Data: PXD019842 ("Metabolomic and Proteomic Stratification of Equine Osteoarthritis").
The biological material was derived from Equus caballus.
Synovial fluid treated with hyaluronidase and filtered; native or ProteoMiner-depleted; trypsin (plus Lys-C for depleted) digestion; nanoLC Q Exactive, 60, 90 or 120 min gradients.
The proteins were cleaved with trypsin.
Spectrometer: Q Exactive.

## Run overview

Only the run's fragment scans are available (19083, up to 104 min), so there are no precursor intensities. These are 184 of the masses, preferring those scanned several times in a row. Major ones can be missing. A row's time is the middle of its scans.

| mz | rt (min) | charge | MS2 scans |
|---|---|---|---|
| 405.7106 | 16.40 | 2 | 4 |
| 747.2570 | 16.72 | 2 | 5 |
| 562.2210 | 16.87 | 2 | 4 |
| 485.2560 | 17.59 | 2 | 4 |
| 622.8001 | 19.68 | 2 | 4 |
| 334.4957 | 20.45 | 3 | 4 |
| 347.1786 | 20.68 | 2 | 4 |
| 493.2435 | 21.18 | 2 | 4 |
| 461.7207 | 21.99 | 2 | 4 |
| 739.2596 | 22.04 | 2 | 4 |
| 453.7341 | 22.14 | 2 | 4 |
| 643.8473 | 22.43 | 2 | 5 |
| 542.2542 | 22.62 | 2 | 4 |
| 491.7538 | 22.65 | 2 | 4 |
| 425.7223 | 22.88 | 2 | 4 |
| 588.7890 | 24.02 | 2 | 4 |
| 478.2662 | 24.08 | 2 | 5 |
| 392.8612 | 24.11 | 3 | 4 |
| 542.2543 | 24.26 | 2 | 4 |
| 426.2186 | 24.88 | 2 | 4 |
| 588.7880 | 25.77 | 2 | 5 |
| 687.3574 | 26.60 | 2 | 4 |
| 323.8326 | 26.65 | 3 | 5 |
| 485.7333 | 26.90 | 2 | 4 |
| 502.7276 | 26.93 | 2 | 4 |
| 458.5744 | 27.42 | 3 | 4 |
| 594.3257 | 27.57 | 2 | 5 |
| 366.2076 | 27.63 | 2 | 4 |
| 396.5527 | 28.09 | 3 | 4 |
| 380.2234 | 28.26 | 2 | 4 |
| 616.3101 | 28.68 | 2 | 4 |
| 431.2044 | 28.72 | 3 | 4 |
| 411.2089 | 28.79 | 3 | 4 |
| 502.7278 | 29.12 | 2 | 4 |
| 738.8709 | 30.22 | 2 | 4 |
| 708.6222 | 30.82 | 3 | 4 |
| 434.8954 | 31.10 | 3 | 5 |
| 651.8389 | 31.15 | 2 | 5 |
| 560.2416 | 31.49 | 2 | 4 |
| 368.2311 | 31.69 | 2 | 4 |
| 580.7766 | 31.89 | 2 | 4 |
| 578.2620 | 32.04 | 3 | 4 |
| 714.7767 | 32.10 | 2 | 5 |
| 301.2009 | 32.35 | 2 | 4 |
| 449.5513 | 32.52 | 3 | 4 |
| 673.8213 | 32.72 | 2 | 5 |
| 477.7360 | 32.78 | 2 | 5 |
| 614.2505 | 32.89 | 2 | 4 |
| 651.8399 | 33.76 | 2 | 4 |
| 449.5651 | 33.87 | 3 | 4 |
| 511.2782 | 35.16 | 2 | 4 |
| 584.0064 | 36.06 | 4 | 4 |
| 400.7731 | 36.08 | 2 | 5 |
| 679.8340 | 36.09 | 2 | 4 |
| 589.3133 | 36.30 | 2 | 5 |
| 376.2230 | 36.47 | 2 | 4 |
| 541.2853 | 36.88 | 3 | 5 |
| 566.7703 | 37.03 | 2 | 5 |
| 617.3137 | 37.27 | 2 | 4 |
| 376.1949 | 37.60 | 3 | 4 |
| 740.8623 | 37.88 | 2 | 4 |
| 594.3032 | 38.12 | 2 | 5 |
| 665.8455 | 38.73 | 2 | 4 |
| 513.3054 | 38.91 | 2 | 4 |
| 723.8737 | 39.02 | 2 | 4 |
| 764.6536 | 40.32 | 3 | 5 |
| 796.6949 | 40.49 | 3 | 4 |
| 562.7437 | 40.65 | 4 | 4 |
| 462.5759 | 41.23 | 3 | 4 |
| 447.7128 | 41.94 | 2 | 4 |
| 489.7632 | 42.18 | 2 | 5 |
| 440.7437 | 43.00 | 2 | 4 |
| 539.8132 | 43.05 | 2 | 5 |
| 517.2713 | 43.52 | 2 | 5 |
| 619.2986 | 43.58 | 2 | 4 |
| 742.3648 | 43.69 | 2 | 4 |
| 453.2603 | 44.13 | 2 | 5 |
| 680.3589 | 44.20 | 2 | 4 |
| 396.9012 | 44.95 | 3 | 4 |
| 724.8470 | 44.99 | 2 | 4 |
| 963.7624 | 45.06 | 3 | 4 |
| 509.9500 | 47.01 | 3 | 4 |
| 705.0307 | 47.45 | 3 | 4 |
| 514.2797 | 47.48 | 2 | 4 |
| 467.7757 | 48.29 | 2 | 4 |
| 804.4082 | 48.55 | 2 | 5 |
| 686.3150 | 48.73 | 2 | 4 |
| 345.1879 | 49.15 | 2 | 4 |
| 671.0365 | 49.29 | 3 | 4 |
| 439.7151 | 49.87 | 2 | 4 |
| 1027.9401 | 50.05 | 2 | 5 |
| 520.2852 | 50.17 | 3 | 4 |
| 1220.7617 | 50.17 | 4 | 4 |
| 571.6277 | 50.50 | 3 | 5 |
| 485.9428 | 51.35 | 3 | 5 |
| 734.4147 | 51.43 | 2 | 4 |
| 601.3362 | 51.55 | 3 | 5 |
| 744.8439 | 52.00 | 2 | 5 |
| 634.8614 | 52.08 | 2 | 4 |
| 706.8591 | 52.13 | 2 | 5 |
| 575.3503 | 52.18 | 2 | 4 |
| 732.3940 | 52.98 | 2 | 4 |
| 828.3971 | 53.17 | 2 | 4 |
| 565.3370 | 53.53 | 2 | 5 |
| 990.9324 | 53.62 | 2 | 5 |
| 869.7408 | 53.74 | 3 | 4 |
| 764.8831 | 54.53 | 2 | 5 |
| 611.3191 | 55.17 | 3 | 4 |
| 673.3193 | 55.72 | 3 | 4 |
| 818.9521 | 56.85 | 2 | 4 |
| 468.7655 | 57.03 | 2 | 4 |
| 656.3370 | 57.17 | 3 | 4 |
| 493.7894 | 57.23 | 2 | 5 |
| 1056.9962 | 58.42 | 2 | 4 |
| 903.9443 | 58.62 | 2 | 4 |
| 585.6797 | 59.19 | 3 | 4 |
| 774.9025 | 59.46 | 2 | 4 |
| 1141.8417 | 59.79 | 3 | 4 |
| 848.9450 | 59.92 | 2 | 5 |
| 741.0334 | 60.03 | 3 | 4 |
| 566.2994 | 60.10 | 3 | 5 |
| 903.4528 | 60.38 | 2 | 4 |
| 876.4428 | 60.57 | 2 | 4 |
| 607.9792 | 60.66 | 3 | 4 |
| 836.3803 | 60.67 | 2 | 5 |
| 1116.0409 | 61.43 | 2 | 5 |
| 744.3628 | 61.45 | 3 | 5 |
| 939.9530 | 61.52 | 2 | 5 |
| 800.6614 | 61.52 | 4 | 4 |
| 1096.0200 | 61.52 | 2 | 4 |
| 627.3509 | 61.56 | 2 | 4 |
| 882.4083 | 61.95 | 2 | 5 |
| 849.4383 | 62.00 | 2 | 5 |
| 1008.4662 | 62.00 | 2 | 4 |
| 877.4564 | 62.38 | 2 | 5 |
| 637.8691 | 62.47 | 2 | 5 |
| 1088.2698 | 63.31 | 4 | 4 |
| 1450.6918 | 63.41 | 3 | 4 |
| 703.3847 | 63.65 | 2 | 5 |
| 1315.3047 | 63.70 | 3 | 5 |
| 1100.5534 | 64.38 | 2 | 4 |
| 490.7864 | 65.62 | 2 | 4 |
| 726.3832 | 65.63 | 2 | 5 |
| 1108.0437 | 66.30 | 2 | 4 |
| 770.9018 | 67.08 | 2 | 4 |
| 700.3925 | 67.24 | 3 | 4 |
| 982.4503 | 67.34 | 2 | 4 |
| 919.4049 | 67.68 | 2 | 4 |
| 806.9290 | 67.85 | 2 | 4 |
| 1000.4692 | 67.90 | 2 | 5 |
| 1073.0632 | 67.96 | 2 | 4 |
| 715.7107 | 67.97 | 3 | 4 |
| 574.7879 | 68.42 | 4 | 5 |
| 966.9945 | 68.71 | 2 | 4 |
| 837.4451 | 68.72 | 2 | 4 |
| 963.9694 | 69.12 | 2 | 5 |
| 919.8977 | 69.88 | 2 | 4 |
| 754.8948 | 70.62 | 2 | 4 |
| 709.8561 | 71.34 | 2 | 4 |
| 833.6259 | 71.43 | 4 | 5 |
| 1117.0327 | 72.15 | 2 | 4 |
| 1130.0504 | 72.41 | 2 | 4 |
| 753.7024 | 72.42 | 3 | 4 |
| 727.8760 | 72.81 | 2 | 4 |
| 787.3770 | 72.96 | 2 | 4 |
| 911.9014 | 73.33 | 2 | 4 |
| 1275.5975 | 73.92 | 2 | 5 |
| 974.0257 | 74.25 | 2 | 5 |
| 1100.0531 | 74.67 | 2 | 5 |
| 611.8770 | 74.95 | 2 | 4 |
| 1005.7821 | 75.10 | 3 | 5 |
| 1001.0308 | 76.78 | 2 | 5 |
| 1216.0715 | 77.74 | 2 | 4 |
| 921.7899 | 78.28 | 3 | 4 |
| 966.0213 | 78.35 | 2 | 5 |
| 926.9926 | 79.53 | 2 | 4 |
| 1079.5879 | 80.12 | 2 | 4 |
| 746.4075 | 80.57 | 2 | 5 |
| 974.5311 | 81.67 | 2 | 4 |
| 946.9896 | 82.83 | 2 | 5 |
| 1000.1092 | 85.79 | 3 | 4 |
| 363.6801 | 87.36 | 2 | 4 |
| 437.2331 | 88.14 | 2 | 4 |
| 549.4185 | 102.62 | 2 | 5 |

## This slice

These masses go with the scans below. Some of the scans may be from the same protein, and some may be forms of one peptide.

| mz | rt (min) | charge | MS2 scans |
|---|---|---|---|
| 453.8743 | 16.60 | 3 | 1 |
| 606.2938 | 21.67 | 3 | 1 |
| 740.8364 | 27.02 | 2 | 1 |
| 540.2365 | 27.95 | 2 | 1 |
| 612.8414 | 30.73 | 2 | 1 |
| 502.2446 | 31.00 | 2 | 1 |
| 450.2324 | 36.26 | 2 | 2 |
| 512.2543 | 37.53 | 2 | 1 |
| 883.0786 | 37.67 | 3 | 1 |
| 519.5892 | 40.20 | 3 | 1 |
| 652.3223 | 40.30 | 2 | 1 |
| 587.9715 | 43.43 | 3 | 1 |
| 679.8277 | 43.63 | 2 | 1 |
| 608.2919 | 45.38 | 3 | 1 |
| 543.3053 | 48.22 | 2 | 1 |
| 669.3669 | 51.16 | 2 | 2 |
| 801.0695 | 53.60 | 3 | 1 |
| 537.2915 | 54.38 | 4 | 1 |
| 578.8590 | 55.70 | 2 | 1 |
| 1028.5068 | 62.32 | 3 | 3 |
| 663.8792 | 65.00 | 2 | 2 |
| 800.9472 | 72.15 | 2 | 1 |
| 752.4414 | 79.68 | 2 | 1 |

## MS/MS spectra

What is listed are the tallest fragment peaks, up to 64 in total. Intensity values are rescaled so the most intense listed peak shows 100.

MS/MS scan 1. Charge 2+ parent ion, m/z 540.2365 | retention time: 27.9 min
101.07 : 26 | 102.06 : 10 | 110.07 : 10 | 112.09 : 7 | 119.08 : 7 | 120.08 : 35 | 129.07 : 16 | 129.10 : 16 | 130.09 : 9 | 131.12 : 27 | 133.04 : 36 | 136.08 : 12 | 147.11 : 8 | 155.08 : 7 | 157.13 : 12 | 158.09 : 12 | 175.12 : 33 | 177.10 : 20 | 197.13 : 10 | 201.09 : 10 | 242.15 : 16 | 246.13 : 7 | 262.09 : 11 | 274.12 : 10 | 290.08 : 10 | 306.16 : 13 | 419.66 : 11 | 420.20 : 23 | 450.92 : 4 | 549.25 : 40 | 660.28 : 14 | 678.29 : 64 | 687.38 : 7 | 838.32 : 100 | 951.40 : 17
Top hit: GALC[Carbamidomethyl]EENMR, 99%
Annotation: 101.07 -> a2 | 102.06 -> Imm-E | 112.09 -> Imm-R-NH3 | 129.07 -> b2 | 133.04 -> Imm-C(cam) | 158.09 -> y1-NH3 | 175.12 -> y1 | 242.15 -> b3 | 246.13 -> internal-LC[Carbamidomethyl]-CO | 262.09 -> internal-C[Carbamidomethyl]E-CO | 274.12 -> internal-LC[Carbamidomethyl] | 290.08 -> internal-C[Carbamidomethyl]E | 306.16 -> y2 | 419.66 -> y6++ | 420.20 -> y3 | 549.25 -> y4 | 678.29 -> y5 | 838.32 -> y6 | 951.40 -> y7

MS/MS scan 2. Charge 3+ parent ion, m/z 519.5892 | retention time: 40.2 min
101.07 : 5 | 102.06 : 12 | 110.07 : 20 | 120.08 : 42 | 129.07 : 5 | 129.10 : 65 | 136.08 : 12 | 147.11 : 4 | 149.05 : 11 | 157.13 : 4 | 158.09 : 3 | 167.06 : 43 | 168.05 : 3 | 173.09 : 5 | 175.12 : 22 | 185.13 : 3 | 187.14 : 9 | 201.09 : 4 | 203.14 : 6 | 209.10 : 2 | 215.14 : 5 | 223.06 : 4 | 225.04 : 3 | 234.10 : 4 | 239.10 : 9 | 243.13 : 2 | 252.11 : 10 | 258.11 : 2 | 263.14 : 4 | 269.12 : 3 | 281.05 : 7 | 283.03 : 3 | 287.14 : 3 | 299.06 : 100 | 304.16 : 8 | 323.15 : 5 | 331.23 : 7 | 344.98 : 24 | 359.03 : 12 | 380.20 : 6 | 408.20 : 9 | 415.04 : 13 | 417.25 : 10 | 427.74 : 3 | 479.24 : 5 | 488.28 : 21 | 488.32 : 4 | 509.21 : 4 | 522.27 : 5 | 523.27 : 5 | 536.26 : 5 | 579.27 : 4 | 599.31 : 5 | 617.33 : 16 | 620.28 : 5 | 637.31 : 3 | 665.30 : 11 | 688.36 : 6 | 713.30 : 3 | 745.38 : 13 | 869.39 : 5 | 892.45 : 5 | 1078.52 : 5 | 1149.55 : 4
Top hit: [Carbamidomethyl]-VGGHAGEFGAEALER, 55%; or VGGH[Carbamidomethyl]AGEFGAEALER, 20%
Same sequence; the site is what is uncertain.
Annotation under the best match: 101.07 -> internal-AG-CO | 102.06 -> Imm-E | 110.07 -> Imm-H | 120.08 -> Imm-F | 129.07 -> internal-AG | 129.10 -> a1 | 157.13 -> internal-AL-CO | 158.09 -> y1-NH3 | 173.09 -> internal-AE-CO | 175.12 -> y1 | 185.13 -> internal-AL | 201.09 -> internal-AE | 209.10 -> internal-HA | 215.14 -> internal-LE-CO | 243.13 -> internal-LE | 252.11 -> internal-GGH | 258.11 -> internal-AGE | 287.14 -> y2-NH3 | 304.16 -> y2 | 323.15 -> internal-GGHA | 380.20 -> a4 | 408.20 -> b4 | 417.25 -> y3 | 479.24 -> b5 | 488.28 -> y4 | 536.26 -> b6 | 599.31 -> y5-H2O | 617.33 -> y5 | 637.31 -> a7 | 665.30 -> b7 | 688.36 -> y6 | 745.38 -> y7 | 869.39 -> b9 | 892.45 -> y8 | 1078.52 -> y10 | 1149.55 -> y11

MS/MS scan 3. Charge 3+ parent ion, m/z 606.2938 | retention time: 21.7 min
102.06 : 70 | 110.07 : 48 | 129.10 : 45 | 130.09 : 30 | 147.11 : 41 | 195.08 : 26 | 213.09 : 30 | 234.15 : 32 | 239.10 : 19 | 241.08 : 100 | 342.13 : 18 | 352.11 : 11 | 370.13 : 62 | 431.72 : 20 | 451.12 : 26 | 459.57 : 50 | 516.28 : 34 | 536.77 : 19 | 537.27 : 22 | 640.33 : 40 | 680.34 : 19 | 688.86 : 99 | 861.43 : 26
Top hit: [Gln->pyro-Glu]-QEEAPGHRPTTNPNASK, 90%
Annotation: 102.06 -> Imm-E | 110.07 -> Imm-H | 129.10 -> y1-H2O | 130.09 -> y1-NH3 | 147.11 -> y1 | 213.09 -> a2 | 234.15 -> y2 | 241.08 -> b2 | 342.13 -> a3 | 352.11 -> b3-H2O | 370.13 -> b3 | 516.28 -> y5 | 640.33 -> y12++ | 680.34 -> y13-NH3++ | 688.86 -> y13++

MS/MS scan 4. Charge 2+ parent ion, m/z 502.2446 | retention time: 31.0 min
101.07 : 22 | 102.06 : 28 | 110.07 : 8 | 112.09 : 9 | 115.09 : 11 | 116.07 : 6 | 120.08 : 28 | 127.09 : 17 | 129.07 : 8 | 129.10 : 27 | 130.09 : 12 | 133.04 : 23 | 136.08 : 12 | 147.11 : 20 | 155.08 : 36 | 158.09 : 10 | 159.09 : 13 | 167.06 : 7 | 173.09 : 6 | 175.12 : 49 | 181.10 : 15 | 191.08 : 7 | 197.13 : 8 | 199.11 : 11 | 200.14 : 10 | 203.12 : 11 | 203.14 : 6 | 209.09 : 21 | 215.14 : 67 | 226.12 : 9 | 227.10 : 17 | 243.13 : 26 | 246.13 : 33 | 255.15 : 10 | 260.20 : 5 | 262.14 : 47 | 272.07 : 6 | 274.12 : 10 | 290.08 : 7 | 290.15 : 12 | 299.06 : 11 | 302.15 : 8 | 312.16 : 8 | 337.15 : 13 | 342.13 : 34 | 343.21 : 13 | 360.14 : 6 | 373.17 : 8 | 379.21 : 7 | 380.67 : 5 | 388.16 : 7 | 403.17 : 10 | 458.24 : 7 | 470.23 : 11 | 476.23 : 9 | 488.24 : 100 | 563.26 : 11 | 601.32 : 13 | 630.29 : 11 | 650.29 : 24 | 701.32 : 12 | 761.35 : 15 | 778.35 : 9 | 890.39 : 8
Top hit: LEC[Carbamidomethyl]LPEDK, 99%
Annotation: 102.06 -> Imm-E | 129.10 -> y1-H2O | 130.09 -> y1-NH3 | 133.04 -> Imm-C(cam) | 147.11 -> y1 | 215.14 -> a2 | 243.13 -> b2 | 262.14 -> y2 | 342.13 -> internal-PED | 373.17 -> y3-H2O | 403.17 -> b3 | 470.23 -> y4-H2O | 488.24 -> y4 | 601.32 -> y5 | 761.35 -> y6 | 890.39 -> y7

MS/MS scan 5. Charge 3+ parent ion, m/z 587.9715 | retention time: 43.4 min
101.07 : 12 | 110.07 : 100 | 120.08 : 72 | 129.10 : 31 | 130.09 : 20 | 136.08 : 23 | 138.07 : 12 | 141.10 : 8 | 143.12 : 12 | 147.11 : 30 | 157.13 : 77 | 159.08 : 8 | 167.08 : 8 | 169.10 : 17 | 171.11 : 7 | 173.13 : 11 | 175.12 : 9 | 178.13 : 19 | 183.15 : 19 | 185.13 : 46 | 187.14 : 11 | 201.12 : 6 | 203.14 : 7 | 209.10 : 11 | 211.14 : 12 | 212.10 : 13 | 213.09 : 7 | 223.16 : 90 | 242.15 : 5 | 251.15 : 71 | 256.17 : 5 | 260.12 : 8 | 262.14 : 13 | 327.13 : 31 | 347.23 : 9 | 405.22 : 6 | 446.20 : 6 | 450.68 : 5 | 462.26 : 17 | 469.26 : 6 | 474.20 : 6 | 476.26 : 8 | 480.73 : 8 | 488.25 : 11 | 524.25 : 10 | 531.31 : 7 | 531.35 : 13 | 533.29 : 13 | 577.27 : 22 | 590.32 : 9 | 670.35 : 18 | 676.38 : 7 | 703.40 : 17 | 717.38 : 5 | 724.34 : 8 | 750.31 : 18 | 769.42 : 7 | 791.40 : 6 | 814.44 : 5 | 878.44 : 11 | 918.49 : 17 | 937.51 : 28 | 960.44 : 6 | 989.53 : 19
Top hit: HLPNDFTPAVHASLDK, 99%
Annotation: 110.07 -> Imm-H | 120.08 -> Imm-F | 129.10 -> y1-H2O | 130.09 -> y1-NH3 | 141.10 -> internal-PA-CO | 143.12 -> internal-AV-CO | 147.11 -> y1 | 159.08 -> internal-AS | 169.10 -> internal-PA | 171.11 -> internal-AV | 173.13 -> internal-SL-CO | 183.15 -> internal-LP-CO | 201.12 -> internal-SL | 209.10 -> internal-HA | 211.14 -> internal-LP | 212.10 -> internal-PN | 223.16 -> a2 | 251.15 -> b2 | 262.14 -> y2 | 327.13 -> internal-PND | 405.22 -> internal-PAVH | 462.26 -> y4 | 469.26 -> y9++ | 474.20 -> internal-PNDF | 476.26 -> internal-PAVHA | 533.29 -> y5 | 577.27 -> b5 | 670.35 -> y6 | 724.34 -> b6 | 769.42 -> y7 | 937.51 -> y9

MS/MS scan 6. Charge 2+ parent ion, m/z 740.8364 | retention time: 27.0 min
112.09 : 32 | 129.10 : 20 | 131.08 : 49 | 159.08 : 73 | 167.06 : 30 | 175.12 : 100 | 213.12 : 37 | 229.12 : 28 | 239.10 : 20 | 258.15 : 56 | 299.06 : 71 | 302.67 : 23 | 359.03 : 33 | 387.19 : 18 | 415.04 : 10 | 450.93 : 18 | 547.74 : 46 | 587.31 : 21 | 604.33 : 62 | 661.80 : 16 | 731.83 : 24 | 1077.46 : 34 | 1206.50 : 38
Top hit: SAVESC[Carbamidomethyl]QDSWRR, 90%
Annotation: 112.09 -> Imm-R-NH3 | 131.08 -> a2 | 159.08 -> b2 | 175.12 -> y1 | 229.12 -> internal-VE | 258.15 -> b3 | 387.19 -> b4 | 547.74 -> y8++ | 587.31 -> y4-NH3 | 604.33 -> y4 | 661.80 -> y10++ | 731.83 -> precursor-H2O++ | 1077.46 -> y8-NH3 | 1206.50 -> y9-NH3

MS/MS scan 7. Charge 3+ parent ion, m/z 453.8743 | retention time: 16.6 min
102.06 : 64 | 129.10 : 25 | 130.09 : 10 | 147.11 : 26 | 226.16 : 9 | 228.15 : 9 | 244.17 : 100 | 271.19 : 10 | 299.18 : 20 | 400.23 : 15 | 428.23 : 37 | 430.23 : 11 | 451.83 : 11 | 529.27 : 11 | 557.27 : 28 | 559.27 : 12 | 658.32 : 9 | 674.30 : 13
Top hit: RAAEEEDEADPK, 99%
Annotation: 102.06 -> Imm-E | 129.10 -> y1-H2O | 130.09 -> y1-NH3 | 147.11 -> y1 | 226.16 -> y2-H2O | 228.15 -> b2 | 244.17 -> y2 | 271.19 -> a3 | 299.18 -> b3 | 400.23 -> a4 | 428.23 -> b4 | 430.23 -> y4 | 529.27 -> a5 | 557.27 -> b5 | 559.27 -> y5 | 674.30 -> y6

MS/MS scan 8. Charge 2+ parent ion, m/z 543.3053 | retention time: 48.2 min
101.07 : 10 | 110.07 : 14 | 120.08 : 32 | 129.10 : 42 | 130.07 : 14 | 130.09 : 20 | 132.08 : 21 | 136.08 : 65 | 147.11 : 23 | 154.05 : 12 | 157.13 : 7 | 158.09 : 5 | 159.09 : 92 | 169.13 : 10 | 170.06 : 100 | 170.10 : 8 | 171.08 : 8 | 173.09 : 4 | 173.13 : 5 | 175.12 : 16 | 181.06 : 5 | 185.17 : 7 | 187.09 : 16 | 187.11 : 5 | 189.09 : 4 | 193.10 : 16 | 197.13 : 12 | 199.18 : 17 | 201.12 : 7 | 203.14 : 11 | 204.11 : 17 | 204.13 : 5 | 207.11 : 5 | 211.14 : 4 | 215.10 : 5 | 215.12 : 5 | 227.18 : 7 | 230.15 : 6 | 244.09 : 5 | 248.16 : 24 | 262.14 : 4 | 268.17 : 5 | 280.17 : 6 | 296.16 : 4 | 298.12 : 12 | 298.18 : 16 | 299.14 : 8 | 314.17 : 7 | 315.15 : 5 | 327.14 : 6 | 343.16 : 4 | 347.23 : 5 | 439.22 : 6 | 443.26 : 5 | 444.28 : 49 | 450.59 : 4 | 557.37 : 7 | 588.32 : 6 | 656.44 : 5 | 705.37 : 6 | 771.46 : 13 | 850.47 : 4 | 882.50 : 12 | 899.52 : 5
Top hit: WQDVLPVTK, 99%
Annotation: 101.07 -> Imm-Q | 129.10 -> y1-H2O | 130.09 -> y1-NH3 | 147.11 -> y1 | 159.09 -> Imm-W | 230.15 -> y2-H2O | 248.16 -> y2 | 280.17 -> internal-PVT-H2O | 298.12 -> b2-NH3 | 298.18 -> internal-PVT | 315.15 -> b2 | 343.16 -> internal-QDV | 347.23 -> y3 | 444.28 -> y4 | 557.37 -> y5 | 656.44 -> y6 | 771.46 -> y7 | 882.50 -> y8-NH3 | 899.52 -> y8

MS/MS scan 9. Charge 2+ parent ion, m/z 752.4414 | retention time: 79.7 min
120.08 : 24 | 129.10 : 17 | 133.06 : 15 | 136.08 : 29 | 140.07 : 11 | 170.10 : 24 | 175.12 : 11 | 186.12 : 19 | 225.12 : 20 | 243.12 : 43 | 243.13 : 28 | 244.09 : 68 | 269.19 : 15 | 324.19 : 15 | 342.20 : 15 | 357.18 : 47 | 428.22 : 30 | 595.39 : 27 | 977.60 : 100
Top hit: DQLAVPWVPPLLR, 99%
Annotation: 175.12 -> y1 | 244.09 -> b2 | 357.18 -> b3 | 428.22 -> b4 | 595.39 -> y5 | 977.60 -> y8

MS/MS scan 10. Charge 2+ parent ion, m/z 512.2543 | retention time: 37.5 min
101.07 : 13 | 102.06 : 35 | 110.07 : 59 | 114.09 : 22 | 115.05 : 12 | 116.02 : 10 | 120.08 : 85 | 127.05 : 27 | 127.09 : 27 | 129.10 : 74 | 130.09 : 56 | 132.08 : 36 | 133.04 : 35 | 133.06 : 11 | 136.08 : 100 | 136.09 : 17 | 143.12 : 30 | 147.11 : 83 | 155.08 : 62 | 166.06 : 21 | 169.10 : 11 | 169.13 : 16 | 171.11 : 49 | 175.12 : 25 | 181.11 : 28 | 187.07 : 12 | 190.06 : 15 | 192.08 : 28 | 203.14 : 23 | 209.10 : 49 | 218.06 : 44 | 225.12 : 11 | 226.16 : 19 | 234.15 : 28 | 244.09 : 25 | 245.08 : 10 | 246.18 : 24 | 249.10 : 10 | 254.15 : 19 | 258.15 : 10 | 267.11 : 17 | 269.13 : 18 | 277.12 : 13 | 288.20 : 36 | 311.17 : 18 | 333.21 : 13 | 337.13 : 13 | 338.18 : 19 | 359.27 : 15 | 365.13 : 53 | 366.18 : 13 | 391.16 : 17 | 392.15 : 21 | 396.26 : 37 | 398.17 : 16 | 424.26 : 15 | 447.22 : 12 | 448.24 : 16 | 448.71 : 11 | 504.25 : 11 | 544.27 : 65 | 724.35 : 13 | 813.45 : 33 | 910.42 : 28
Top hit: LGEFEDVSK, 99%
Annotation: 102.06 -> Imm-E | 120.08 -> Imm-F | 129.10 -> y1-H2O | 130.09 -> y1-NH3 | 143.12 -> a2 | 147.11 -> y1 | 171.11 -> b2 | 234.15 -> y2 | 333.21 -> y3 | 392.15 -> internal-FED | 447.22 -> b4 | 448.24 -> y4 | 724.35 -> y6 | 910.42 -> y8

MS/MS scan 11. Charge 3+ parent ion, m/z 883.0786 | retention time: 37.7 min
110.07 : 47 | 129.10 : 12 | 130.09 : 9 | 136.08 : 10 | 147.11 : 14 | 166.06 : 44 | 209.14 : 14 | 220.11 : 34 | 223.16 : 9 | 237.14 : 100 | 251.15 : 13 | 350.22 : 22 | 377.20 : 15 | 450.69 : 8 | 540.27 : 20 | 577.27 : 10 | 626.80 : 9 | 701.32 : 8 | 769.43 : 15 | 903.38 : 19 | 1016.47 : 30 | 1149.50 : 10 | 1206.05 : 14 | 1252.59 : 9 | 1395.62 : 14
Top hit: VHLSDSERNVDPAEEDTNVYTEK, 90%
Annotation: 110.07 -> Imm-H | 129.10 -> y1-H2O | 130.09 -> y1-NH3 | 136.08 -> Imm-Y | 147.11 -> y1 | 209.14 -> a2 | 223.16 -> internal-HL-CO | 237.14 -> b2 | 251.15 -> internal-HL | 350.22 -> b3 | 377.20 -> y3 | 540.27 -> y4 | 626.80 -> b11++ | 1149.50 -> y20++ | 1206.05 -> y21++ | 1252.59 -> b11 | 1395.62 -> y12

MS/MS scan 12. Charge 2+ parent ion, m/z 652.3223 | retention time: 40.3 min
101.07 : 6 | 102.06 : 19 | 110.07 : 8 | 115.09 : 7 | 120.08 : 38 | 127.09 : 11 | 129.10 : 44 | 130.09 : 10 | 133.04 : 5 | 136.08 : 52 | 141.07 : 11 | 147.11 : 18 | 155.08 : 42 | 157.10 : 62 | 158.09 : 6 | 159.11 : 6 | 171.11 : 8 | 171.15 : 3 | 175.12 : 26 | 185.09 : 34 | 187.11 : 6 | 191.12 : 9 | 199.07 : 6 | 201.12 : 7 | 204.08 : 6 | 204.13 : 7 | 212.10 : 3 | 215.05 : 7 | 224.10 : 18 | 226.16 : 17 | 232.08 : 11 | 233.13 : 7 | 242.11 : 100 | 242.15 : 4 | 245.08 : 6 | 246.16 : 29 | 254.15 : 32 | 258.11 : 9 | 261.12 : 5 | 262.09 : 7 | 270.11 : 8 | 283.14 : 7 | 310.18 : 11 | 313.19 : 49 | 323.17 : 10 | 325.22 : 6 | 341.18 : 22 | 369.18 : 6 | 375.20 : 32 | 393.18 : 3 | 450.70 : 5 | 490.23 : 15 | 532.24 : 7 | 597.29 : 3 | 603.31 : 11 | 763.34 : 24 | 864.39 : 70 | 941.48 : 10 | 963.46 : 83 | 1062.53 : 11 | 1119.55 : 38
Top hit: SPGVVTC[Carbamidomethyl]LDEAR, 99%
Annotation: 102.06 -> Imm-E | 127.09 -> internal-PG-CO | 133.04 -> Imm-C(cam) | 155.08 -> internal-PG | 157.10 -> a2 | 158.09 -> y1-NH3 | 175.12 -> y1 | 185.09 -> b2 | 201.12 -> internal-VT | 224.10 -> b3-H2O | 242.11 -> b3 | 245.08 -> internal-DE | 246.16 -> y2 | 254.15 -> internal-PGV | 262.09 -> internal-TC[Carbamidomethyl] | 313.19 -> a4 | 323.17 -> b4-H2O | 341.18 -> b4 | 375.20 -> y3 | 490.23 -> y4 | 603.31 -> y5 | 763.34 -> y6 | 864.39 -> y7 | 963.46 -> y8 | 1062.53 -> y9 | 1119.55 -> y10

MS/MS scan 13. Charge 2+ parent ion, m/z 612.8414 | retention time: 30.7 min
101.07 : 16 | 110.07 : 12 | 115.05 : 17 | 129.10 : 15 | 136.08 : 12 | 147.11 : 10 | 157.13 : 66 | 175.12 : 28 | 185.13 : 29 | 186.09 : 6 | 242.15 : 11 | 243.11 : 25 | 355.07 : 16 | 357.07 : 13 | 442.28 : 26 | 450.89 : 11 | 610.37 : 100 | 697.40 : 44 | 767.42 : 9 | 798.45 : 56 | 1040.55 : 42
Top hit: ALGGQTSPAPAVR, 99%
Annotation: 101.07 -> Imm-Q | 115.05 -> internal-GG | 157.13 -> a2 | 175.12 -> y1 | 185.13 -> b2 | 186.09 -> internal-GQ | 242.15 -> b3 | 243.11 -> internal-GGQ | 442.28 -> y4 | 610.37 -> y6 | 697.40 -> y7 | 798.45 -> y8 | 1040.55 -> y11

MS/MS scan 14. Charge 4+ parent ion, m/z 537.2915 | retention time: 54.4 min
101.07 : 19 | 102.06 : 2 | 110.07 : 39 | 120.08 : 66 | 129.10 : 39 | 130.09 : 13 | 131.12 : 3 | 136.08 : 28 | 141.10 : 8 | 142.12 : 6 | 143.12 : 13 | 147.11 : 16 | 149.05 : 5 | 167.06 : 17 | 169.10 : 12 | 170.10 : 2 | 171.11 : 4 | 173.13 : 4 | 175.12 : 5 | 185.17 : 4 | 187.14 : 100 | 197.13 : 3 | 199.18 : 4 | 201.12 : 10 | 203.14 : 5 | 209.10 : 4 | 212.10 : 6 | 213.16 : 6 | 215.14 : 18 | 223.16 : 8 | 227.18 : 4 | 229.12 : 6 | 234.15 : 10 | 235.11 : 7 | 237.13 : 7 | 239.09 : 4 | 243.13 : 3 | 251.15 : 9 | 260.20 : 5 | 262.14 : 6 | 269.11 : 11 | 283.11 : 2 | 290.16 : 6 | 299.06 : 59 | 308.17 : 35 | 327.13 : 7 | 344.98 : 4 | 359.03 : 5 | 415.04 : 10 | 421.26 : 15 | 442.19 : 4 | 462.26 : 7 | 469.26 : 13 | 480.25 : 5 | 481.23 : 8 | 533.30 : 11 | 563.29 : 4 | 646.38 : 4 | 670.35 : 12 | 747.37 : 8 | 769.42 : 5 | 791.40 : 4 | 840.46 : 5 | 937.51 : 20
Against scan 5, this peptide measures about 384.24 Da heavier. The peaks in common include scan 5's y1, y2, y4, y5, y6, y7, y9 and y9++.
Top hit: TLAVHLPNDFTPAVHASLDK, 90%
Annotation: 110.07 -> Imm-H | 120.08 -> Imm-F | 129.10 -> y1-H2O | 130.09 -> y1-NH3 | 141.10 -> internal-PA-CO | 143.12 -> internal-AV-CO | 147.11 -> y1 | 169.10 -> internal-PA | 171.11 -> internal-AV | 173.13 -> internal-SL-CO | 187.14 -> a2 | 197.13 -> b2-H2O | 201.12 -> internal-SL | 209.10 -> internal-HA | 212.10 -> internal-PN | 215.14 -> b2 | 223.16 -> internal-HL-CO | 229.12 -> internal-LD | 237.13 -> internal-VH | 251.15 -> internal-HL | 262.14 -> y2 | 308.17 -> internal-AVH | 327.13 -> internal-PND | 421.26 -> internal-LAVH | 462.26 -> y4 | 469.26 -> y9++ | 533.30 -> y5 | 563.29 -> internal-PAVHAS | 670.35 -> y6 | 747.37 -> y14-H2O++ | 769.42 -> y7 | 840.46 -> y8 | 937.51 -> y9

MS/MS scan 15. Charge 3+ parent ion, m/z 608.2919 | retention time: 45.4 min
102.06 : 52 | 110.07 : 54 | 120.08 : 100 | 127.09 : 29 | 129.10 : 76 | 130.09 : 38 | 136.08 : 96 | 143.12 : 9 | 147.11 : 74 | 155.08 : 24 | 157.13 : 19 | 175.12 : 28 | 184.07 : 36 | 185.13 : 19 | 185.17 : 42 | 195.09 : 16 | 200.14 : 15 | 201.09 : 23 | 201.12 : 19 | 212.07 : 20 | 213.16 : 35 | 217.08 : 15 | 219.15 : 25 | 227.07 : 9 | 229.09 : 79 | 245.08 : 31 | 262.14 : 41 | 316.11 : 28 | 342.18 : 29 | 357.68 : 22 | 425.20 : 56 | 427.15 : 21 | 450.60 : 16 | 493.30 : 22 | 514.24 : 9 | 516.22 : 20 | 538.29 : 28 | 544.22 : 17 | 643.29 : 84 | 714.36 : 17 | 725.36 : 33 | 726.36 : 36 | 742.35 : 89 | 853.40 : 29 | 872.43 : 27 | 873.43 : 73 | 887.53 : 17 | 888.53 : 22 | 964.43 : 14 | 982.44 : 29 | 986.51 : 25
Top hit: VGHGYEVVEDEALYDK, 99%
Annotation: 102.06 -> Imm-E | 110.07 -> Imm-H | 129.10 -> a2 | 130.09 -> y1-NH3 | 136.08 -> Imm-Y | 147.11 -> y1 | 157.13 -> internal-AL-CO | 185.13 -> internal-AL | 195.09 -> internal-GH | 201.09 -> internal-EA | 217.08 -> internal-ED-CO | 227.07 -> internal-ED-H2O | 245.08 -> internal-ED | 262.14 -> y2 | 316.11 -> internal-DEA | 425.20 -> y3 | 514.24 -> b5 | 538.29 -> y4 | 643.29 -> b6 | 714.36 -> a7 | 742.35 -> b7 | 853.40 -> y7 | 964.43 -> y8-H2O | 982.44 -> y8

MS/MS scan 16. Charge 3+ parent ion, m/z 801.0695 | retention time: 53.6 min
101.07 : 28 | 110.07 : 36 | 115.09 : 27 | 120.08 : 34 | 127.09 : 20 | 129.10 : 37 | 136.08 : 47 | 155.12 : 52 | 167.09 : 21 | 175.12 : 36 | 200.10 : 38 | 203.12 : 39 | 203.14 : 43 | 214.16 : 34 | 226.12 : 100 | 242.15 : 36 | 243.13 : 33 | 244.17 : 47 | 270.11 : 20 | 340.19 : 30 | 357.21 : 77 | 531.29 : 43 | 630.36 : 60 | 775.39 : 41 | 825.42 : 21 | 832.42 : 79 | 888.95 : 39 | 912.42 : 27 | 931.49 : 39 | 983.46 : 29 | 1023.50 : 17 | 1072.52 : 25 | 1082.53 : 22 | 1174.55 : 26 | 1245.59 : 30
Top hit: FTFHLEPEAQAAQVSDVPATSR, 90%
Annotation: 101.07 -> Imm-Q | 110.07 -> Imm-H | 120.08 -> Imm-F | 175.12 -> y1 | 340.19 -> internal-LEP | 531.29 -> y5 | 630.36 -> y6 | 775.39 -> b6 | 832.42 -> y8 | 931.49 -> y9 | 1072.52 -> b9

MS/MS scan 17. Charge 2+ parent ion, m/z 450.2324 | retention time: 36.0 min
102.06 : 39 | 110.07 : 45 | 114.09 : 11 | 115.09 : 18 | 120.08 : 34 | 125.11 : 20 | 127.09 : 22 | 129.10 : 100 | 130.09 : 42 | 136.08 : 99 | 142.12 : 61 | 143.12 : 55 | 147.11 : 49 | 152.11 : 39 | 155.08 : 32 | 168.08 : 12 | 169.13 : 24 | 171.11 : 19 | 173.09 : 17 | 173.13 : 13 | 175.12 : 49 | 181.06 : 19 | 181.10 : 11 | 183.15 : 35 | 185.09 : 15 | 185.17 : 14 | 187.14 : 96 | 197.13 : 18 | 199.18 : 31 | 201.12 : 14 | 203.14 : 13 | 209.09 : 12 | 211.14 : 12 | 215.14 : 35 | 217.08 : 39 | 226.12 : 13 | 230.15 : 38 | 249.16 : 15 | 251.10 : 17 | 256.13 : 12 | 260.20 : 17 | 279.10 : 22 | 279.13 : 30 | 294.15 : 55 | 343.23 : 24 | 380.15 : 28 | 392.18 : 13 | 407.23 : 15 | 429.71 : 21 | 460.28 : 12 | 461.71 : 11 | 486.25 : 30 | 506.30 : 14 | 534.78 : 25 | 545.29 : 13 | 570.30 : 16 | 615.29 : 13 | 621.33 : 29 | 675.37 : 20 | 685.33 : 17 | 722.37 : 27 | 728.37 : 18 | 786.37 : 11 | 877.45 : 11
Top hit: LTDYLM[Oxidation]K, 99%
Annotation: 129.10 -> y1-H2O | 130.09 -> y1-NH3 | 136.08 -> Imm-Y | 147.11 -> y1 | 187.14 -> a2 | 197.13 -> b2-H2O | 215.14 -> b2 | 230.15 -> y2-CH4SO | 294.15 -> y2 | 343.23 -> y3-CH4SO | 380.15 -> internal-TDY | 392.18 -> internal-DYL | 407.23 -> y3 | 506.30 -> y4-CH4SO | 570.30 -> y4 | 621.33 -> y5-CH4SO | 685.33 -> y5 | 722.37 -> y6-CH4SO | 786.37 -> y6

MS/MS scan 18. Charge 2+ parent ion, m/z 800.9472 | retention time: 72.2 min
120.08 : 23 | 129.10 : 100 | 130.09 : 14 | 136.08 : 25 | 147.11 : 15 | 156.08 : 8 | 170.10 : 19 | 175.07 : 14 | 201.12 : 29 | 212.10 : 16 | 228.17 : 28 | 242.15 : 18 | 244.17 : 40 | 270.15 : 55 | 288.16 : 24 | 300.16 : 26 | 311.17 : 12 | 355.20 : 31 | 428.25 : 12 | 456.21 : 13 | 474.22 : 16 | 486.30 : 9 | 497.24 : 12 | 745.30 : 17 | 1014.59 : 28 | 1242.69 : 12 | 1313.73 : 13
Top hit: SSLADISSLLQIEPK, 99%
Annotation: 129.10 -> y1-H2O | 130.09 -> y1-NH3 | 147.11 -> y1 | 175.07 -> b2 | 201.12 -> internal-SL | 242.15 -> internal-LQ | 244.17 -> y2 | 270.15 -> b3-H2O | 288.16 -> b3 | 300.16 -> internal-LAD | 355.20 -> y3-H2O | 456.21 -> b5-H2O | 474.22 -> b5 | 486.30 -> y4 | 1014.59 -> y9 | 1242.69 -> y11 | 1313.73 -> y12

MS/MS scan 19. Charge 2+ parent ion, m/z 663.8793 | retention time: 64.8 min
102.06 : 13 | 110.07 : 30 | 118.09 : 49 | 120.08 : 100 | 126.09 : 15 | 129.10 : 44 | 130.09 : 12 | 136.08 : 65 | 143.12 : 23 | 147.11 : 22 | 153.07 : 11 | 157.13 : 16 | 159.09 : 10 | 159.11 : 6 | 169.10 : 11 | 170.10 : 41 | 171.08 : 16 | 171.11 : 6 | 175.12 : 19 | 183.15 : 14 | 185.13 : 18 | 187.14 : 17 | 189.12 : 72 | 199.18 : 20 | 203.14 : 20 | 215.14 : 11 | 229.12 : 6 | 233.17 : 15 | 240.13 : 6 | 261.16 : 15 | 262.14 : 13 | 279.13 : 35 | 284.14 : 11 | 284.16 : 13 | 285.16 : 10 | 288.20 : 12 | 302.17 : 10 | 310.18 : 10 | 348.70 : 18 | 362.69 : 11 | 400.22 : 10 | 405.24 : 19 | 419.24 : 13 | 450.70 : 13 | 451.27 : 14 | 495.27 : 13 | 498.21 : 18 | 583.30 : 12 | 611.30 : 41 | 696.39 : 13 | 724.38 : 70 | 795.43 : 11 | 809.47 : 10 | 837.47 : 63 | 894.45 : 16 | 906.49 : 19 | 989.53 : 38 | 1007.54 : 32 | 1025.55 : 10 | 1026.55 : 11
Top hit: LLSHC[Carbamidomethyl]LLSTLAV, 99%
Annotation: 110.07 -> Imm-H | 118.09 -> y1 | 171.11 -> y2-H2O | 189.12 -> y2 | 199.18 -> a2 | 284.16 -> internal-LST-H2O | 302.17 -> internal-LST | 362.69 -> b6++ | 419.24 -> b7++ | 451.27 -> b4 | 498.21 -> internal-LSHC[Carbamidomethyl] | 583.30 -> a5 | 611.30 -> b5 | 696.39 -> a6 | 724.38 -> b6 | 809.47 -> a7 | 837.47 -> b7 | 906.49 -> b8-H2O | 1007.54 -> b9-H2O | 1025.55 -> b9 | 1026.55 -> b9 isotope

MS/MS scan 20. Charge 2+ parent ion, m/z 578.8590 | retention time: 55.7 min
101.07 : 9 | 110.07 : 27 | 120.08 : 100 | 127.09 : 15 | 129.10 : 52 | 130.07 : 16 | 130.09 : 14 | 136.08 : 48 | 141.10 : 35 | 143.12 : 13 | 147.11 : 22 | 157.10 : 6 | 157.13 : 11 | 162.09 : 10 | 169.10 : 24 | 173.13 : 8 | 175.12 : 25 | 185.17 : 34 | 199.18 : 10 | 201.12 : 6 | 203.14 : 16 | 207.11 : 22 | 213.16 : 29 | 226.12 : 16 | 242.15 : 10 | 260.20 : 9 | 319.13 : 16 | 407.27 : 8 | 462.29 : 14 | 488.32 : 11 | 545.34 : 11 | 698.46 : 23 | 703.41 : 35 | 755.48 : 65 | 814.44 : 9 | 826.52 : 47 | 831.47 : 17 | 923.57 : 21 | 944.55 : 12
Top hit: VLLQSALSLGR, 95%
Annotation: 101.07 -> Imm-Q | 175.12 -> y1 | 185.17 -> a2 | 213.16 -> b2 | 545.34 -> y5 | 703.41 -> y7 | 814.44 -> y8-NH3 | 831.47 -> y8 | 944.55 -> y9
Likely co-fragmented peptide: FSPAGPILSIR/2 at m/z 579.34, with 488.32 -> y4 | 698.46 -> y6 | 755.48 -> y7 | 826.52 -> y8 | 923.57 -> y9

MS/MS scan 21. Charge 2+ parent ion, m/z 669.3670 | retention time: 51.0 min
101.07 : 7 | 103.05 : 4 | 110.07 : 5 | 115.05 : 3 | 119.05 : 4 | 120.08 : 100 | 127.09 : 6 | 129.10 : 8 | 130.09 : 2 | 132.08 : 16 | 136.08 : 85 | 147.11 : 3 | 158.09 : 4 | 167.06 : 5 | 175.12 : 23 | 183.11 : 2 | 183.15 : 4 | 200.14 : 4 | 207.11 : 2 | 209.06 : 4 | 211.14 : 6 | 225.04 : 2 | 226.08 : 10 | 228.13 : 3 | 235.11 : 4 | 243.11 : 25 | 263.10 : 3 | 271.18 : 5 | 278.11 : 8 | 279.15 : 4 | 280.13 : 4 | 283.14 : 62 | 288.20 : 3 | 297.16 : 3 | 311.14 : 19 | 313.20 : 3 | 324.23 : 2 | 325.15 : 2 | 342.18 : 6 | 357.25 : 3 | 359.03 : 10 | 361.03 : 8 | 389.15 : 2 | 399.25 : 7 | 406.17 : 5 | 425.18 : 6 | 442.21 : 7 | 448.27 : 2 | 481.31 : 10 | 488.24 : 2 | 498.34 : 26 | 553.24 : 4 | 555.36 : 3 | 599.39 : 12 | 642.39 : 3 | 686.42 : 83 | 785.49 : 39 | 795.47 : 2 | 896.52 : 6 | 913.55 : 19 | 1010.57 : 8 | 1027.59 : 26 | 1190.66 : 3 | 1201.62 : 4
Top hit: FYNQVSTPLLR, 99%
Annotation: 101.07 -> Imm-Q | 120.08 -> Imm-F | 136.08 -> Imm-Y | 158.09 -> y1-NH3 | 175.12 -> y1 | 183.15 -> internal-PL-CO | 200.14 -> internal-QV-CO | 211.14 -> internal-PL | 228.13 -> internal-QV | 243.11 -> internal-NQ | 271.18 -> y2-NH3 | 278.11 -> internal-YN | 283.14 -> a2 | 288.20 -> y2 | 311.14 -> b2 | 324.23 -> internal-PLL | 342.18 -> internal-NQV | 406.17 -> internal-YNQ | 425.18 -> b3 | 448.27 -> y8-H2O++ | 481.31 -> y4-NH3 | 498.34 -> y4 | 553.24 -> b4 | 599.39 -> y5 | 686.42 -> y6 | 785.49 -> y7 | 896.52 -> y8-NH3 | 913.55 -> y8 | 1010.57 -> y9-NH3 | 1027.59 -> y9 | 1190.66 -> y10

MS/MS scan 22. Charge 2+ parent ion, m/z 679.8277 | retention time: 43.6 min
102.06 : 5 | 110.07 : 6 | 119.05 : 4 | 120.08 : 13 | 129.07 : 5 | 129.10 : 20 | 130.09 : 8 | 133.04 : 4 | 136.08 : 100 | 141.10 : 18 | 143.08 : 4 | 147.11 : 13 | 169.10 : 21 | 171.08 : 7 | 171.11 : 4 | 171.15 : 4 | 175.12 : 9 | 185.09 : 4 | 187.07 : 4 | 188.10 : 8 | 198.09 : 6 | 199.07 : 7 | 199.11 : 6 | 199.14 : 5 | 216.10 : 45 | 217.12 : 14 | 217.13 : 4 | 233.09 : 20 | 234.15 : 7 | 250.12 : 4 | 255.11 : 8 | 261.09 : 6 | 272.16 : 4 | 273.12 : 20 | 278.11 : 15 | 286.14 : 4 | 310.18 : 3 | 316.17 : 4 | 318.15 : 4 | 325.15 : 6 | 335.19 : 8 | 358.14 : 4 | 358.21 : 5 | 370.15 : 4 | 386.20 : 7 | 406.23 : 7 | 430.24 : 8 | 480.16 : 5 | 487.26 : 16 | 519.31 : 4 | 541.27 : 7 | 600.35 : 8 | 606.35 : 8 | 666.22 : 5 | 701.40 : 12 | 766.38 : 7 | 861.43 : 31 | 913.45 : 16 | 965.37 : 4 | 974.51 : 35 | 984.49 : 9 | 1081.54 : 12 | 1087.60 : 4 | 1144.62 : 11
Top hit: YNPAFC[Carbamidomethyl]SLATSK, 99%
Annotation: 120.08 -> Imm-F | 129.10 -> y1-H2O | 130.09 -> y1-NH3 | 133.04 -> Imm-C(cam) | 136.08 -> Imm-Y | 147.11 -> y1 | 217.12 -> y2-NH3 | 234.15 -> y2 | 250.12 -> a2 | 261.09 -> b2-NH3 | 272.16 -> internal-SLA | 278.11 -> b2 | 316.17 -> internal-PAF | 335.19 -> y3 | 358.14 -> b3-NH3 | 406.23 -> y4 | 519.31 -> y5 | 541.27 -> y10++ | 606.35 -> y6 | 766.38 -> y7 | 913.45 -> y8 | 984.49 -> y9 | 1081.54 -> y10

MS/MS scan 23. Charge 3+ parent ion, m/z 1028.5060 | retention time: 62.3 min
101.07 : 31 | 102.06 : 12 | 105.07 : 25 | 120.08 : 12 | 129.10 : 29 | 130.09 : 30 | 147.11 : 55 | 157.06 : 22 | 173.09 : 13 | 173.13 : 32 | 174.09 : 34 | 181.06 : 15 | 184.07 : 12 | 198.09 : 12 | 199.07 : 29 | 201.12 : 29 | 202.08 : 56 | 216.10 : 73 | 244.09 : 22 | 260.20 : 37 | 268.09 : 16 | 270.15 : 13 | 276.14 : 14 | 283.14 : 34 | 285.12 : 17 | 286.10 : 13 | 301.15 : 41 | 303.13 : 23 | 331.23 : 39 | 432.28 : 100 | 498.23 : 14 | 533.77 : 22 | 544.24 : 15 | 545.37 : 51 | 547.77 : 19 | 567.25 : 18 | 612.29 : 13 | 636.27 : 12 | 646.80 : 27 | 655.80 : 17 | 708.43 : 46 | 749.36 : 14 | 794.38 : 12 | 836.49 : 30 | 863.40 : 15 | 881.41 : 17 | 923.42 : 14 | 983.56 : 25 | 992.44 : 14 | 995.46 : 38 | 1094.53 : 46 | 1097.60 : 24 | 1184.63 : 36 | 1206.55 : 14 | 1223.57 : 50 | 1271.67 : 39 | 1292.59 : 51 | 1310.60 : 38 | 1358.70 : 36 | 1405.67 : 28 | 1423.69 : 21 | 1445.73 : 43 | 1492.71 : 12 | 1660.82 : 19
Top hit: NSVNELSHNVESISQSSSSNFQYITALK, 99%
Annotation: 101.07 -> Imm-Q | 102.06 -> Imm-E | 120.08 -> Imm-F | 129.10 -> y1-H2O | 130.09 -> y1-NH3 | 147.11 -> y1 | 173.09 -> internal-TA | 173.13 -> internal-LS-CO | 174.09 -> a2 | 184.07 -> b2-H2O | 198.09 -> internal-SQ-H2O | 201.12 -> internal-LS | 202.08 -> b2 | 216.10 -> internal-SQ | 244.09 -> internal-NE | 260.20 -> y2 | 276.14 -> internal-FQ | 283.14 -> b3-H2O | 285.12 -> internal-SQS-H2O | 301.15 -> b3 | 303.13 -> internal-SQS | 331.23 -> y3 | 432.28 -> y4 | 498.23 -> b9++ | 544.24 -> b5 | 545.37 -> y5 | 547.77 -> b10++ | 612.29 -> b11++ | 646.80 -> b12-H2O++ | 655.80 -> b12++ | 708.43 -> y6 | 836.49 -> y7 | 863.40 -> b16++ | 881.41 -> b8 | 983.56 -> y8 | 995.46 -> b9 | 1094.53 -> b10 | 1097.60 -> y9 | 1184.63 -> y10 | 1206.55 -> b11-NH3 | 1223.57 -> b11 | 1271.67 -> y11 | 1292.59 -> b12-H2O | 1310.60 -> b12 | 1358.70 -> y12 | 1405.67 -> b13-H2O | 1423.69 -> b13 | 1445.73 -> y13 | 1492.71 -> b14-H2O | 1660.82 -> y15

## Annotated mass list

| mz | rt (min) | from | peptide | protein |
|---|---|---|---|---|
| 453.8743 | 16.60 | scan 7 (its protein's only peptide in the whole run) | RAAEEEDEADPK | Parathymosin (A0A9L0R2D4) (rests on one peptide) |
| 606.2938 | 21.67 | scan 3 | [Gln->pyro-Glu]-QEEAPGHRPTTNPNASK | CSRP1 |
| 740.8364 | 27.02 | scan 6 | SAVESC[Carbamidomethyl]QDSWRR | PGD |
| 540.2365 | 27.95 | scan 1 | GALC[Carbamidomethyl]EENMR | EEF2 |
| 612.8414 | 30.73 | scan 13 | ALGGQTSPAPAVR | HK3 |
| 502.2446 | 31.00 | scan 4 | LEC[Carbamidomethyl]LPEDK | UBA1 |
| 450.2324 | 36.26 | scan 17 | LTDYLM[Oxidation]K | ACTB |
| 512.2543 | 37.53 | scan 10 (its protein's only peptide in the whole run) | LGEFEDVSK | TBCB (rests on one peptide) |
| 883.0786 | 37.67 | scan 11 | VHLSDSERNVDPAEEDTNVYTEK | SDC2 |
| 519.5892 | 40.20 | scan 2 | [Carbamidomethyl]-VGGHAGEFGAEALER (uncertain) | a variant or close relative of HBA, if the peptide is right |
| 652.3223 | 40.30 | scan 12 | SPGVVTC[Carbamidomethyl]LDEAR | UBA1 |
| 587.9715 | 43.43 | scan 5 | HLPNDFTPAVHASLDK | HBA (or a close relative) |
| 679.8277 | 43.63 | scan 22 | YNPAFC[Carbamidomethyl]SLATSK | Complement C3 (A0A9L0RG95) |
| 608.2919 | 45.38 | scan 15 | VGHGYEVVEDEALYDK | ADA |
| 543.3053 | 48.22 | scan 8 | WQDVLPVTK | TTC38 |
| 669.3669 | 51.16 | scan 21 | FYNQVSTPLLR | ITIH2 |
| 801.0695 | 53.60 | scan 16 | FTFHLEPEAQAAQVSDVPATSR | CCDC22 |
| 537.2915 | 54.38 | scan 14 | TLAVHLPNDFTPAVHASLDK | HBA (or a close relative) |
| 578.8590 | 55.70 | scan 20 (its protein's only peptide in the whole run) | VLLQSALSLGR | RUFY1 (rests on one peptide) |
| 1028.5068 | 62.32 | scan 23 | NSVNELSHNVESISQSSSSNFQYITALK | FGB |
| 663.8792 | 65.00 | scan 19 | LLSHC[Carbamidomethyl]LLSTLAV | HBA (or a close relative) |
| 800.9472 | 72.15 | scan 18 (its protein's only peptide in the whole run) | SSLADISSLLQIEPK | TOMM34 (rests on one peptide) |
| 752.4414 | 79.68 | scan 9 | DQLAVPWVPPLLR | CCDC22 |

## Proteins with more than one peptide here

- Scans 4 and 12: 2 peptides of Ubiquitin-like modifier-activating enzyme 1 (UBA1, A0A9L0SGW6). These scans cover residues 188-199 and 389-396 of its 1018 residues.
- Scans 5, 14 and 19: 3 peptides of Hemoglobin subunit alpha (HBA, P01958). These scans cover residues 101-128 of its 142 residues. Scan 2 may belong here too.
- Scans 9 and 16: 2 peptides of Coiled-coil domain-containing protein 22 (CCDC22, A0A9L0RIZ7). These scans cover residues 208-220 and 371-392 of its 699 residues.